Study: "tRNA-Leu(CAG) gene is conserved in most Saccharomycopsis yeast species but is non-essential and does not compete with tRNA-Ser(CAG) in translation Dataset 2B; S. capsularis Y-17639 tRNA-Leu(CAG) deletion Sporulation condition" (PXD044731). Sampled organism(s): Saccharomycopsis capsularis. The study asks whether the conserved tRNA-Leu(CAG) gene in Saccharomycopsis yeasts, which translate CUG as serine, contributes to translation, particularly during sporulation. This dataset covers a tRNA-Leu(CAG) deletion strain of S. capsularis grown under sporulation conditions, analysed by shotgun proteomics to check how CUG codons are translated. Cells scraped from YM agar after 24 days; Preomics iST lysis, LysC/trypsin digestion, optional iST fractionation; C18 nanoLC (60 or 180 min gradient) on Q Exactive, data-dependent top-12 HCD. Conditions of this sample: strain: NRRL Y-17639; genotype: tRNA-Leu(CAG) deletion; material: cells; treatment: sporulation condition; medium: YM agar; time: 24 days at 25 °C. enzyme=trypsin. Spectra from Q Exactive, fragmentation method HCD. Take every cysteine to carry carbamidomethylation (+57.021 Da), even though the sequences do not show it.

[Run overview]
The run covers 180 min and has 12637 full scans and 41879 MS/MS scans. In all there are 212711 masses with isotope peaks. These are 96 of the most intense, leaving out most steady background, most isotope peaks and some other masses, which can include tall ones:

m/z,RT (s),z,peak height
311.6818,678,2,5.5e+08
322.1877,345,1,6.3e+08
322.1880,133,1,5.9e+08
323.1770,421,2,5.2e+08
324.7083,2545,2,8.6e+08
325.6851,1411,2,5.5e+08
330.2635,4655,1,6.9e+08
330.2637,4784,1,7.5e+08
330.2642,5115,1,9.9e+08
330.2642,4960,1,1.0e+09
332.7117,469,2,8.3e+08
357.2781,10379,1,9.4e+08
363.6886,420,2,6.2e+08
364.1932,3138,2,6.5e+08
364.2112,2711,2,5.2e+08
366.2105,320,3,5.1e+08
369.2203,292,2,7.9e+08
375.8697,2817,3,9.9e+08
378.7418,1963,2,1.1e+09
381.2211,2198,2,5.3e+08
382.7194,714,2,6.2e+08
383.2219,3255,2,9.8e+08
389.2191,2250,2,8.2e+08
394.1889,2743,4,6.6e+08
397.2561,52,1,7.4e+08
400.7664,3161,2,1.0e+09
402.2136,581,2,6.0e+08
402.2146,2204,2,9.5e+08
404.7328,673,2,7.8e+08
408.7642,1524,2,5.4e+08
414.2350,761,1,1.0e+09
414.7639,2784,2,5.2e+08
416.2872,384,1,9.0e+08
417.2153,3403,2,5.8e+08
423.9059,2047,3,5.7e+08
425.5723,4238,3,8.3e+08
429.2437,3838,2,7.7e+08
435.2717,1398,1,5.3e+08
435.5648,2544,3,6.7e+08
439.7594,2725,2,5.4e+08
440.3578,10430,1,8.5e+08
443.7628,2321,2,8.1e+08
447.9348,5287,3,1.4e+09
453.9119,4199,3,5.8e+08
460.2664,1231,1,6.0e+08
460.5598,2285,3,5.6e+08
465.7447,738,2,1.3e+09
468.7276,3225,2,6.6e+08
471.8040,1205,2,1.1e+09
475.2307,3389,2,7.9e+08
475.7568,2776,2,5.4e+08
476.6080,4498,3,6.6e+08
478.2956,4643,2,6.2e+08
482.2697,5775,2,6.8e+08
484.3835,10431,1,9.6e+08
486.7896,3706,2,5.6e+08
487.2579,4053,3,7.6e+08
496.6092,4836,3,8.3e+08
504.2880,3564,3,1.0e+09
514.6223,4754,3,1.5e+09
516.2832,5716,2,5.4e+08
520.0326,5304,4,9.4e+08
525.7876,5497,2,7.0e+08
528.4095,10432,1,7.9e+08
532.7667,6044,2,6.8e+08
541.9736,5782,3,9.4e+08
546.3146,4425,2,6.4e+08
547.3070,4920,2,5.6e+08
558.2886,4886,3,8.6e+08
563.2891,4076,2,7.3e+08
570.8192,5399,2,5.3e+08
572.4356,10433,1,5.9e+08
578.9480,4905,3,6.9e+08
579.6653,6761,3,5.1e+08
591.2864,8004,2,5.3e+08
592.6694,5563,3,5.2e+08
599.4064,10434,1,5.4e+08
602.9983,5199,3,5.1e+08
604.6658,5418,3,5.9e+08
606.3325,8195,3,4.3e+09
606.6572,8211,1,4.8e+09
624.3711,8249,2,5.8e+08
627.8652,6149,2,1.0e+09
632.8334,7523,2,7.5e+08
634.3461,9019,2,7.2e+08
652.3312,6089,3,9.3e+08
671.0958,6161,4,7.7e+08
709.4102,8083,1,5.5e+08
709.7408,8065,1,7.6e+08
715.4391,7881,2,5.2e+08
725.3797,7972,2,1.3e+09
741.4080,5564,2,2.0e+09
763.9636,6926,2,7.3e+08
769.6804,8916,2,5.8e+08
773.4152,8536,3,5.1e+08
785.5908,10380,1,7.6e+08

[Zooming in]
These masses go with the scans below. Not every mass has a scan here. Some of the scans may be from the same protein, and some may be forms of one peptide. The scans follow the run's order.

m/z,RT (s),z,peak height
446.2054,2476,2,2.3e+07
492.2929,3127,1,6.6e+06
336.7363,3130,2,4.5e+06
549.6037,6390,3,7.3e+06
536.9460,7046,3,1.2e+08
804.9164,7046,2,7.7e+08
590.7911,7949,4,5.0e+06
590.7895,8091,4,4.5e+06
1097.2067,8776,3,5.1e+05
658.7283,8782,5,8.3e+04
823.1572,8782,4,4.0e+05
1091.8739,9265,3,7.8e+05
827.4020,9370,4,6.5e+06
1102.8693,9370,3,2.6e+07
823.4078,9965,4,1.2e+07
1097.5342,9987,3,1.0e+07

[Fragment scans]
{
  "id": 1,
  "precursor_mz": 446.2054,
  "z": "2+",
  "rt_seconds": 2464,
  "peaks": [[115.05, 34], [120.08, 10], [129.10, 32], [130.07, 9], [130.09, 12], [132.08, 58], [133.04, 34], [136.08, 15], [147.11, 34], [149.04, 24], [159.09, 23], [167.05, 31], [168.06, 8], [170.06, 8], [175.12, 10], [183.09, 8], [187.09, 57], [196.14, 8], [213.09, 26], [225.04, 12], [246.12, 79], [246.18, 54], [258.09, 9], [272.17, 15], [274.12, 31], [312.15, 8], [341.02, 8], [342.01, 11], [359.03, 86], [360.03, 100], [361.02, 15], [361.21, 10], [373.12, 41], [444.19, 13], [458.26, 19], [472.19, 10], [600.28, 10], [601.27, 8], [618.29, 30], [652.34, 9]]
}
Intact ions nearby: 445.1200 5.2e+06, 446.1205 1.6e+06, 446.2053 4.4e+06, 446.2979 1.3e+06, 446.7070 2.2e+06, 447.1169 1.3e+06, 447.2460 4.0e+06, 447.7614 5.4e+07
Assignment: SWCPDVK [0.90]
Source protein: Glutathione-disulfide reductase (DASC09_033600, A0AAV5QNZ2, Saccharomycopsis crataegensis)
Fragment annotation: 147.11: y1, 246.18: y2, 361.21: y3, 458.26: y4, 618.29: y5, 274.12: b2, 129.10: y1-H2O, 130.09: y1-NH3, 600.28: y5-H2O, 601.27: y5-NH3, 246.12: a2, 312.15: int. PDV, 373.12: int. CPD, 472.19: int. CPDV, 133.04: C(cam) immonium, 159.09: W immonium

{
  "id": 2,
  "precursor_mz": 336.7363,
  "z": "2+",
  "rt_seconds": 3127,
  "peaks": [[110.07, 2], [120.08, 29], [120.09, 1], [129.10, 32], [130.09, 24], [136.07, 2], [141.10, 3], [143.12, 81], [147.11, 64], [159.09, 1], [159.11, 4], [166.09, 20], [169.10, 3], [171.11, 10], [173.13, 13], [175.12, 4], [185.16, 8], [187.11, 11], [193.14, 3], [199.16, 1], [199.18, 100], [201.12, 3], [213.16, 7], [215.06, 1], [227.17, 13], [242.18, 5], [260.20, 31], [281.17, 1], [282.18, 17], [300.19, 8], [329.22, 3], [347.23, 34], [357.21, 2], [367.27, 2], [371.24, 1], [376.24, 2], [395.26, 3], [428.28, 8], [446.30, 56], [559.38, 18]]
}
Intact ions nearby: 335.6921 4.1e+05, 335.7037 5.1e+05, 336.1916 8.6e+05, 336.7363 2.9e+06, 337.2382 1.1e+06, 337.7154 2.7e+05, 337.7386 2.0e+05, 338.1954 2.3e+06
Assignment: no confident match

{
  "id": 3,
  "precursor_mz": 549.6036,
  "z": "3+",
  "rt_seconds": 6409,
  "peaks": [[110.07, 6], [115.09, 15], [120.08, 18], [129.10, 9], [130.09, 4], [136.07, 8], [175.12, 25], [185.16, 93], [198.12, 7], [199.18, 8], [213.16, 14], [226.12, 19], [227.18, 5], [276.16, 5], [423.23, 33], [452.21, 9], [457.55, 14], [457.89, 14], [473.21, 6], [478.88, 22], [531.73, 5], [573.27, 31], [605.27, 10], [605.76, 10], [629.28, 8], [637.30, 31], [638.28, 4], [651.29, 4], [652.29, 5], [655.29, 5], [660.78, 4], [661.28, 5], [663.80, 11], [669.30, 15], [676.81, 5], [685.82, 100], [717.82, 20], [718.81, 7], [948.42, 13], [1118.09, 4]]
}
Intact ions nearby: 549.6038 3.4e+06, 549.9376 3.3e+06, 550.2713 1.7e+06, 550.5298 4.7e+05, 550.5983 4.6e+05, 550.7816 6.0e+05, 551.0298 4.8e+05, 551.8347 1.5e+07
Assignment: VIPQFM(ox)LQGGDFTR with a sodium ion in place of a proton (+21.982 Da); the site is not settled [0.90]
Source protein: Peptidyl-prolyl cis-trans isomerase (DASC09_021490, A0AAV5QJB2, Saccharomycopsis crataegensis)
Fragment annotation: 175.12: y1, 276.16: y2, 423.23: y3, 531.73: y9++, 605.27: y10++, 669.30: y11++, 717.82: y12++, 478.88: y12+++, 213.16: b2, 573.27: y10-CH4SO++, 637.30: y11-CH4SO++, 660.78: y11-NH3++, 685.82: y12-CH4SO++, 185.16: a2, 120.08: F immonium, 605.76: y10++ 13C, 661.28: y11-NH3++ 13C

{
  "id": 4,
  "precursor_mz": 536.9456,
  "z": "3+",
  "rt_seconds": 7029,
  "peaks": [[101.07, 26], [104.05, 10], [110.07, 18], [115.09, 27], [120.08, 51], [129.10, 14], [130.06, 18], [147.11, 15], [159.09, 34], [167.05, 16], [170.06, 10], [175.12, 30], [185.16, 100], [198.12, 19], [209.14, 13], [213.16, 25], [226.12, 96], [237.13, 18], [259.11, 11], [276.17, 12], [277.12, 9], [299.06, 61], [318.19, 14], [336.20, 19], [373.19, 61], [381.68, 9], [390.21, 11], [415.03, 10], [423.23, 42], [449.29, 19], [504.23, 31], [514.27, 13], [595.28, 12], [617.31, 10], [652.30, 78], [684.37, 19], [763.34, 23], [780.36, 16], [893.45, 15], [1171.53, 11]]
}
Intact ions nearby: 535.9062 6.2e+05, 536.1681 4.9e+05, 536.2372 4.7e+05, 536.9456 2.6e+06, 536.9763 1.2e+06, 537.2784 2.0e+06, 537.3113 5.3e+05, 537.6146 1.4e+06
Relative to scan 3, the neutral mass is about 37.97 Da lighter. Recurring here: that scan's b2, y1, y2 and y3.
Assignment: VIPQFMLQGGDFTR [0.99]
Source protein: Peptidyl-prolyl cis-trans isomerase (DASC09_021490, A0AAV5QJB2, Saccharomycopsis crataegensis)
Fragment annotation: 175.12: y1, 276.17: y2, 423.23: y3, 595.28: y5, 652.30: y6, 780.36: y7, 893.45: y8, 213.16: b2, 763.34: y7-NH3, 381.68: y7-H2O++, 504.23: y9-NH3++, 185.16: a2, 198.12: int. PQ-CO, 226.12: int. PQ, 373.19: int. PQF, 617.31: int. PQFML, 101.07: Q immonium, 104.05: M immonium, 120.08: F immonium

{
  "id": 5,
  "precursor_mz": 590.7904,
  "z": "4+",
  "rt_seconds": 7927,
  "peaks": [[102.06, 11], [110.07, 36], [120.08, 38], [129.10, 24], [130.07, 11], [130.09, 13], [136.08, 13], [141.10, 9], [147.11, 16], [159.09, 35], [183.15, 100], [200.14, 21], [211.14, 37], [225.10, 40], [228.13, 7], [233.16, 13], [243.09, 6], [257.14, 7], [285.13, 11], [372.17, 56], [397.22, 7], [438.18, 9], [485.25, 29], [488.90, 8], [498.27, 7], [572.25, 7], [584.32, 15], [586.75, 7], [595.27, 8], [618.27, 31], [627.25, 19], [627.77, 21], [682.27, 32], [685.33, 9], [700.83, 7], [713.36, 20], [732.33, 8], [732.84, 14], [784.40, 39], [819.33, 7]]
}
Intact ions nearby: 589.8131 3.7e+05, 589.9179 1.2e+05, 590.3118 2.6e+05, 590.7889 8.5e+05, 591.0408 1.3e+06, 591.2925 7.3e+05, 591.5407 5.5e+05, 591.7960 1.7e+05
Assignment: SHFIVEALPIWTFHPM(ox)CMK [0.90]; alternatively SHFIVEALPIWTFHPMCM(ox)K [0.05]
Same sequence; the site is what is uncertain.
Source protein: Methylsterol monooxygenase (DASC09_033290, A0AAV5QMX2, Saccharomycopsis crataegensis)
Fragment annotation, taking the likeliest candidate: 147.11: y1, 438.18: y3, 682.27: y5, 819.33: y6, 732.33: y11++, 225.10: b2, 372.17: b3, 485.25: b4, 584.32: b5, 713.36: b6, 784.40: b7, 129.10: y1-H2O, 130.09: y1-NH3, 618.27: y5-CH4SO, 183.15: int. LP-CO, 211.14: int. LP, 257.14: int. HF-CO, 285.13: int. HF, 397.22: int. PIW, 498.27: int. PIWT, 102.06: E immonium, 110.07: H immonium, 120.08: F immonium, 159.09: W immonium, 732.84: y11++ 13C

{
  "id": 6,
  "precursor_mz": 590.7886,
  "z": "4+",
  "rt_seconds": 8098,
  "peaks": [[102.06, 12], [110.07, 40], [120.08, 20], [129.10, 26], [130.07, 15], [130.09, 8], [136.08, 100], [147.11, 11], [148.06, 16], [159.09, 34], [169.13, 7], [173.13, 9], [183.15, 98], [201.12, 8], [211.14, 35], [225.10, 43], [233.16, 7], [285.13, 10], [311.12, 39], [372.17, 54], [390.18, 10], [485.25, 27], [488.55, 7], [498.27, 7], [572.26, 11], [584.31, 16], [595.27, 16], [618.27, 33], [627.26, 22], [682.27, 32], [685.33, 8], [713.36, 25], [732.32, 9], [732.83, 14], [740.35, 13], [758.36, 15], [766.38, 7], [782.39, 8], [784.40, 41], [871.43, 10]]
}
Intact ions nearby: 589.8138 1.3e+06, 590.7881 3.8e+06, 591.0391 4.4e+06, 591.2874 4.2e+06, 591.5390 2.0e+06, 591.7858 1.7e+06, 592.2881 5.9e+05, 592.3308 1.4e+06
Same precursor as scan 5, but 3 min later. Shared peaks include that scan's b3, b4, b5, b6, b7, y1, y5 and y11++.
Assignment: SHFIVEALPIWTFHPM(ox)CMK [0.55]; alternatively SHFIVEALPIWTFHPMCM(ox)K [0.40]
Same sequence; the site is what is uncertain.
Source protein: Methylsterol monooxygenase (DASC09_033290, A0AAV5QMX2, Saccharomycopsis crataegensis)
Fragment annotation, taking the likeliest candidate: 147.11: y1, 682.27: y5, 627.26: y9++, 732.32: y11++, 488.55: y11+++, 758.36: y18+++, 225.10: b2, 372.17: b3, 485.25: b4, 584.31: b5, 713.36: b6, 784.40: b7, 129.10: y1-H2O, 130.09: y1-NH3, 618.27: y9-H2O++, 766.38: b7-H2O, 183.15: int. LP-CO, 211.14: int. LP, 285.13: int. HF, 498.27: int. PIWT, 572.26: int. WTFH, 782.39: int. PIWTFH, 102.06: E immonium, 110.07: H immonium, 120.08: F immonium, 159.09: W immonium, 732.83: y11++ 13C

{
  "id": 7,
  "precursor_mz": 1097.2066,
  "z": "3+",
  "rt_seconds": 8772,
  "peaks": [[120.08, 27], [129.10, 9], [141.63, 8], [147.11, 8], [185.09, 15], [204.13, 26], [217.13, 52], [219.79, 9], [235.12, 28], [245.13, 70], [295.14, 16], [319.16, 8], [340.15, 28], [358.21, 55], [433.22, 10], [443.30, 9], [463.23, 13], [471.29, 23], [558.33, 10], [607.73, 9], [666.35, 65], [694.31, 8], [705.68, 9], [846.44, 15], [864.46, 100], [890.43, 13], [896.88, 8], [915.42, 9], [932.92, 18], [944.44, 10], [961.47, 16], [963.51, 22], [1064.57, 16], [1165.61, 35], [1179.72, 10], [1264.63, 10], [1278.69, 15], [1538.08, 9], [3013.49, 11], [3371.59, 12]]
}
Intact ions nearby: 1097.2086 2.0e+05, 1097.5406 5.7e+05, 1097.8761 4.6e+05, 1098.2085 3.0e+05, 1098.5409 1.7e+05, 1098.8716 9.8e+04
Assignment: PFLLSM(ox)ANAGPDTNGSQFFITTVPTPHLDGK [0.90]
Source protein: a variant or close relative of Peptidyl-prolyl cis-trans isomerase (DASC09_021490, A0AAV5QJB2, Saccharomycopsis crataegensis)
Fragment annotation: 147.11: y1, 204.13: y2, 319.16: y3, 666.35: y6, 864.46: y8, 1064.57: y10, 1165.61: y11, 1278.69: y12, 245.13: b2, 358.21: b3, 471.29: b4, 558.33: b5, 890.43: b8, 961.47: b9, 129.10: y1-H2O, 846.44: y8-H2O, 944.44: b9-NH3, 217.13: a2, 443.30: a4, 235.12: int. PH, 295.14: int. FF, 463.23: int. PHLD, 120.08: F immonium

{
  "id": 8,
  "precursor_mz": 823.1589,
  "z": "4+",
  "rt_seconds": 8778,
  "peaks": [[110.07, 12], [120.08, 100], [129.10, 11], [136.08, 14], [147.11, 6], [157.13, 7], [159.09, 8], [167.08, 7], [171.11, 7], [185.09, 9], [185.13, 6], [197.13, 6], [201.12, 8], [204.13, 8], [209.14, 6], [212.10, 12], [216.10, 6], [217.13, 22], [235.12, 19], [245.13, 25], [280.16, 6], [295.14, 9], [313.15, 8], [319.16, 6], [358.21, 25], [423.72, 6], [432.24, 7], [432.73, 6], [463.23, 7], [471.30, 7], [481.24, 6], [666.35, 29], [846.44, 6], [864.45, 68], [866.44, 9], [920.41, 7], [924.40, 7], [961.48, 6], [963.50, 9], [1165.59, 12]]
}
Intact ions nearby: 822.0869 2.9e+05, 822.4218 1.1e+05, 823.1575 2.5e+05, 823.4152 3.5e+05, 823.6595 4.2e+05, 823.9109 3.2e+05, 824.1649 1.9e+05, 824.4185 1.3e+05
Same neutral mass as scan 7, at another charge and at about the same time. Shared peaks include that scan's b3, b4, b9, y1, y2, y3, y6 and y8.
Assignment: PFLLSM(ox)ANAGPDTNGSQFFITTVPTPHLDGK [0.90]
Source protein: a variant or close relative of Peptidyl-prolyl cis-trans isomerase (DASC09_021490, A0AAV5QJB2, Saccharomycopsis crataegensis)
Fragment annotation: 147.11: y1, 204.13: y2, 319.16: y3, 432.24: y4, 666.35: y6, 864.45: y8, 432.73: y8++, 245.13: b2, 358.21: b3, 471.30: b4, 961.48: b9, 129.10: y1-H2O, 846.44: y8-H2O, 423.72: y8-H2O++, 217.13: a2, 197.13: int. VP, 201.12: int. LS, 216.10: int. TN, 235.12: int. PH, 295.14: int. FF, 463.23: int. PHLD, 110.07: H immonium, 120.08: F immonium

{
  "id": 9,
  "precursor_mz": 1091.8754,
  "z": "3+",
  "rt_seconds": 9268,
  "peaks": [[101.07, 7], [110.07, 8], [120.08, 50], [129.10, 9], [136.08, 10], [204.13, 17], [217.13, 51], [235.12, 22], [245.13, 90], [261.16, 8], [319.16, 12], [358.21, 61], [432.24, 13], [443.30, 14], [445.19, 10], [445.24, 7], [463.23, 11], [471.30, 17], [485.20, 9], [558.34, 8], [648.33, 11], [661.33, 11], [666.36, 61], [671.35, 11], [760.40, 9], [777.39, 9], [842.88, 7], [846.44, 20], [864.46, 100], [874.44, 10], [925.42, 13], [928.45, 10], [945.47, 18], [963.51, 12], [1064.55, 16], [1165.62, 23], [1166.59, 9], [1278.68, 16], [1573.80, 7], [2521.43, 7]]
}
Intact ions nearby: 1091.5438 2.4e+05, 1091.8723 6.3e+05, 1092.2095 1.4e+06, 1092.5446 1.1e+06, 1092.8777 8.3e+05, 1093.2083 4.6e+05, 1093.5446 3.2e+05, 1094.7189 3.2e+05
Against scan 7, this peptide measures about 15.99 Da lighter. Recurring here: scan 7's b2, b3, b4, y2, y3, y6, y8 and y11. Moved by the same mass: scan 7's b8 to 874.44.
Assignment: PFLLSMANAGPDTNGSQFFITTVPTPHLDGK [0.90]
Source protein: a variant or close relative of Peptidyl-prolyl cis-trans isomerase (DASC09_021490, A0AAV5QJB2, Saccharomycopsis crataegensis)
Fragment annotation: 204.13: y2, 319.16: y3, 432.24: y4, 666.36: y6, 864.46: y8, 1165.62: y11, 245.13: b2, 358.21: b3, 471.30: b4, 760.40: b7, 874.44: b8, 129.10: y1-H2O, 928.45: b9-NH3, 217.13: a2, 443.30: a4, 235.12: int. PH, 261.16: int. FL, 445.24: int. LLSM, 463.23: int. PHLD, 485.20: int. PDTNG, 661.33: int. PTPHLD, 101.07: Q immonium, 110.07: H immonium, 120.08: F immonium

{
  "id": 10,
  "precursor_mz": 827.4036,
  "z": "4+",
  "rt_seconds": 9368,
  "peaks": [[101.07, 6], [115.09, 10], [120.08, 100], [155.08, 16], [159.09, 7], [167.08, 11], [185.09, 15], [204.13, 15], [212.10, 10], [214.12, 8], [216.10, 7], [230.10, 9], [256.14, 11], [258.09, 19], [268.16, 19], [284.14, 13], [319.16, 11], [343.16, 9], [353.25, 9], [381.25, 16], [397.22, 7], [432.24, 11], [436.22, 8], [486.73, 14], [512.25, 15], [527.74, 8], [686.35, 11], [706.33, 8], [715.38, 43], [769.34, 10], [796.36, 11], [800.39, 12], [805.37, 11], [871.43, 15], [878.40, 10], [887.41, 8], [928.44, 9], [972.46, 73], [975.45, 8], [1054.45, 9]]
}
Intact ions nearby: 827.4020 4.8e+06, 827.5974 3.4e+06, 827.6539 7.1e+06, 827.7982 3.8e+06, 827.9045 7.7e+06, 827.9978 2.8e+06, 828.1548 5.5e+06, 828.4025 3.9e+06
Assignment: PGLLSM(ox)ANAGPNTNGSQFFITTVPCPWLDGK [0.90]
Source protein: Peptidyl-prolyl cis-trans isomerase (DASC09_021490, A0AAV5QJB2, Saccharomycopsis crataegensis)
Fragment annotation: 204.13: y2, 319.16: y3, 432.24: y4, 715.38: y6, 972.46: y8, 486.73: y8++, 155.08: b2, 268.16: b3, 381.25: b4, 686.35: b7, 800.39: b8, 871.43: b9, 928.44: b10, 353.25: a4, 212.10: int. PN, 216.10: int. NT, 230.10: int. PC-CO, 256.14: int. PW-CO, 258.09: int. PC, 284.14: int. PW, 397.22: int. PWL, 512.25: int. PWLD, 101.07: Q immonium, 120.08: F immonium, 159.09: W immonium

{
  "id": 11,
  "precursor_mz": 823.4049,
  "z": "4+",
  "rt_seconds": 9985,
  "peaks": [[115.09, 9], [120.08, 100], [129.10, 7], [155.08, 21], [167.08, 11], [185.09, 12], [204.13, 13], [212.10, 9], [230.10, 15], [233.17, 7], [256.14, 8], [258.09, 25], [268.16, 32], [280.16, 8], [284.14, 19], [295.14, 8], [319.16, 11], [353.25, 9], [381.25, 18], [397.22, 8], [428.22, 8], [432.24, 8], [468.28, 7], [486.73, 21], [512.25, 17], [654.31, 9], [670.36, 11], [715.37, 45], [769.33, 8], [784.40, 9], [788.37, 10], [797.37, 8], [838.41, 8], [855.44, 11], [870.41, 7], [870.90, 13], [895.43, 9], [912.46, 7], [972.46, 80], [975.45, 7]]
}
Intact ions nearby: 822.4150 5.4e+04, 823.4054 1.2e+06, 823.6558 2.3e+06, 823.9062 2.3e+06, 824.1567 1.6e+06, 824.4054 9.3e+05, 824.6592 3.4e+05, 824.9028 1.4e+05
Relative to scan 10, this peptide measures about 15.99 Da lighter. The peaks in common include scan 10's b3, b4, y2, y3, y4, y6, y8 and y8++. Shifted by that mass: scan 10's b7 to 670.36, b8 to 784.40, b9 to 855.44, b10 to 912.46.
Assignment: PGLLSMANAGPNTNGSQFFITTVPCPWLDGK [0.90]
Source protein: Peptidyl-prolyl cis-trans isomerase (DASC09_021490, A0AAV5QJB2, Saccharomycopsis crataegensis)
Fragment annotation: 204.13: y2, 319.16: y3, 432.24: y4, 715.37: y6, 972.46: y8, 486.73: y8++, 155.08: b2, 268.16: b3, 381.25: b4, 468.28: b5, 670.36: b7, 784.40: b8, 855.44: b9, 912.46: b10, 129.10: y1-H2O, 838.41: b9-NH3, 895.43: b10-NH3, 353.25: a4, 212.10: int. PN, 230.10: int. PC-CO, 256.14: int. PW-CO, 258.09: int. PC, 284.14: int. PW, 295.14: int. FF, 397.22: int. PWL, 512.25: int. PWLD, 654.31: int. PCPWL, 769.33: int. PCPWLD, 120.08: F immonium

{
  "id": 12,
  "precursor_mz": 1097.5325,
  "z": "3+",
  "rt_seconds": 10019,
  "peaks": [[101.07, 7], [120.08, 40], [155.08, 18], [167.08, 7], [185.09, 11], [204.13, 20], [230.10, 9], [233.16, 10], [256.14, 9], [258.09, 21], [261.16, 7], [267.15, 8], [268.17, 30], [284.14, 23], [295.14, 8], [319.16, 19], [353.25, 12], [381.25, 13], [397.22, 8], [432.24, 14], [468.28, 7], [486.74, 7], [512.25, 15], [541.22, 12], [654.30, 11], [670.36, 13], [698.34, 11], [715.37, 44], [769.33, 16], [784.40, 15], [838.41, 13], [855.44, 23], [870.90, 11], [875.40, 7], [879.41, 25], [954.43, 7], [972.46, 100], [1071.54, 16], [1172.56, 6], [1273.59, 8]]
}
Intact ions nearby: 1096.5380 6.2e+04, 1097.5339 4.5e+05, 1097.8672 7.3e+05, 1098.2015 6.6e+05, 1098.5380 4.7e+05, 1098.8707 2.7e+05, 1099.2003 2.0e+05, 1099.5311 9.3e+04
Same neutral mass as scan 11, at another charge. Recurring here: that scan's b8, b9, y2, y3, y4, y6, y8 and y8++.
Assignment: PGLLSMANAGPNTNGSQFFITTVPCPWLDGK [0.99]
Source protein: Peptidyl-prolyl cis-trans isomerase (DASC09_021490, A0AAV5QJB2, Saccharomycopsis crataegensis)
Fragment annotation: 204.13: y2, 319.16: y3, 432.24: y4, 715.37: y6, 875.40: y7, 972.46: y8, 486.74: y8++, 1071.54: y9, 1172.56: y10, 155.08: b2, 268.17: b3, 381.25: b4, 468.28: b5, 670.36: b7, 784.40: b8, 855.44: b9, 698.34: y6-NH3, 954.43: y8-H2O, 838.41: b9-NH3, 353.25: a4, 230.10: int. PC-CO, 233.16: int. FI-CO, 256.14: int. PW-CO, 258.09: int. PC, 261.16: int. FI, 267.15: int. FF-CO, 284.14: int. PW, 295.14: int. FF, 397.22: int. PWL, 512.25: int. PWLD, 541.22: int. PCPW, 654.30: int. PCPWL, 769.33: int. PCPWLD, 101.07: Q immonium, 120.08: F immonium

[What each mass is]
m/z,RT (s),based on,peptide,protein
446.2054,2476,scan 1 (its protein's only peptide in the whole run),SWCPDVK,Glutathione-disulfide reductase (A0AAV5QNZ2) (rests on one peptide)
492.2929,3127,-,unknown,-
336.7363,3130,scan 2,unknown,-
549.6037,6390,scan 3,"VIPQFM(ox)LQGGDFTR plus a sodium ion in place of a proton (+21.982 Da), site not determined",Peptidyl-prolyl cis-trans isomerase (A0AAV5QJB2)
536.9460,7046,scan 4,VIPQFMLQGGDFTR,Peptidyl-prolyl cis-trans isomerase (A0AAV5QJB2)
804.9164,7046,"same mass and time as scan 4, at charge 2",VIPQFMLQGGDFTR,Peptidyl-prolyl cis-trans isomerase (A0AAV5QJB2)
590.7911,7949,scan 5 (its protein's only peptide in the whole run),SHFIVEALPIWTFHPM(ox)CMK (site uncertain),Methylsterol monooxygenase (A0AAV5QMX2) (rests on one peptide)
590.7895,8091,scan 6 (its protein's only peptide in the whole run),SHFIVEALPIWTFHPM(ox)CMK (site uncertain),Methylsterol monooxygenase (A0AAV5QMX2) (rests on one peptide)
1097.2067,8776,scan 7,PFLLSM(ox)ANAGPDTNGSQFFITTVPTPHLDGK,a variant or close relative of Peptidyl-prolyl cis-trans isomerase (A0AAV5QJB2)
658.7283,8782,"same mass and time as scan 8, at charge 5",PFLLSM(ox)ANAGPDTNGSQFFITTVPTPHLDGK,a variant or close relative of Peptidyl-prolyl cis-trans isomerase (A0AAV5QJB2)
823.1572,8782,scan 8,PFLLSM(ox)ANAGPDTNGSQFFITTVPTPHLDGK,a variant or close relative of Peptidyl-prolyl cis-trans isomerase (A0AAV5QJB2)
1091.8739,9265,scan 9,PFLLSMANAGPDTNGSQFFITTVPTPHLDGK,a variant or close relative of Peptidyl-prolyl cis-trans isomerase (A0AAV5QJB2)
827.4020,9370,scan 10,PGLLSM(ox)ANAGPNTNGSQFFITTVPCPWLDGK,Peptidyl-prolyl cis-trans isomerase (A0AAV5QJB2)
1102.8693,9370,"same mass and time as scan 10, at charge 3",PGLLSM(ox)ANAGPNTNGSQFFITTVPCPWLDGK,Peptidyl-prolyl cis-trans isomerase (A0AAV5QJB2)
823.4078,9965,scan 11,PGLLSMANAGPNTNGSQFFITTVPCPWLDGK,Peptidyl-prolyl cis-trans isomerase (A0AAV5QJB2)
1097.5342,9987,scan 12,PGLLSMANAGPNTNGSQFFITTVPCPWLDGK,Peptidyl-prolyl cis-trans isomerase (A0AAV5QJB2)

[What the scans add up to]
- Scans 3, 4, 7, 8, 9, 10, 11 and 12: 3 peptides of Peptidyl-prolyl cis-trans isomerase (DASC09_021490, A0AAV5QJB2, Saccharomycopsis crataegensis) or of its close relatives.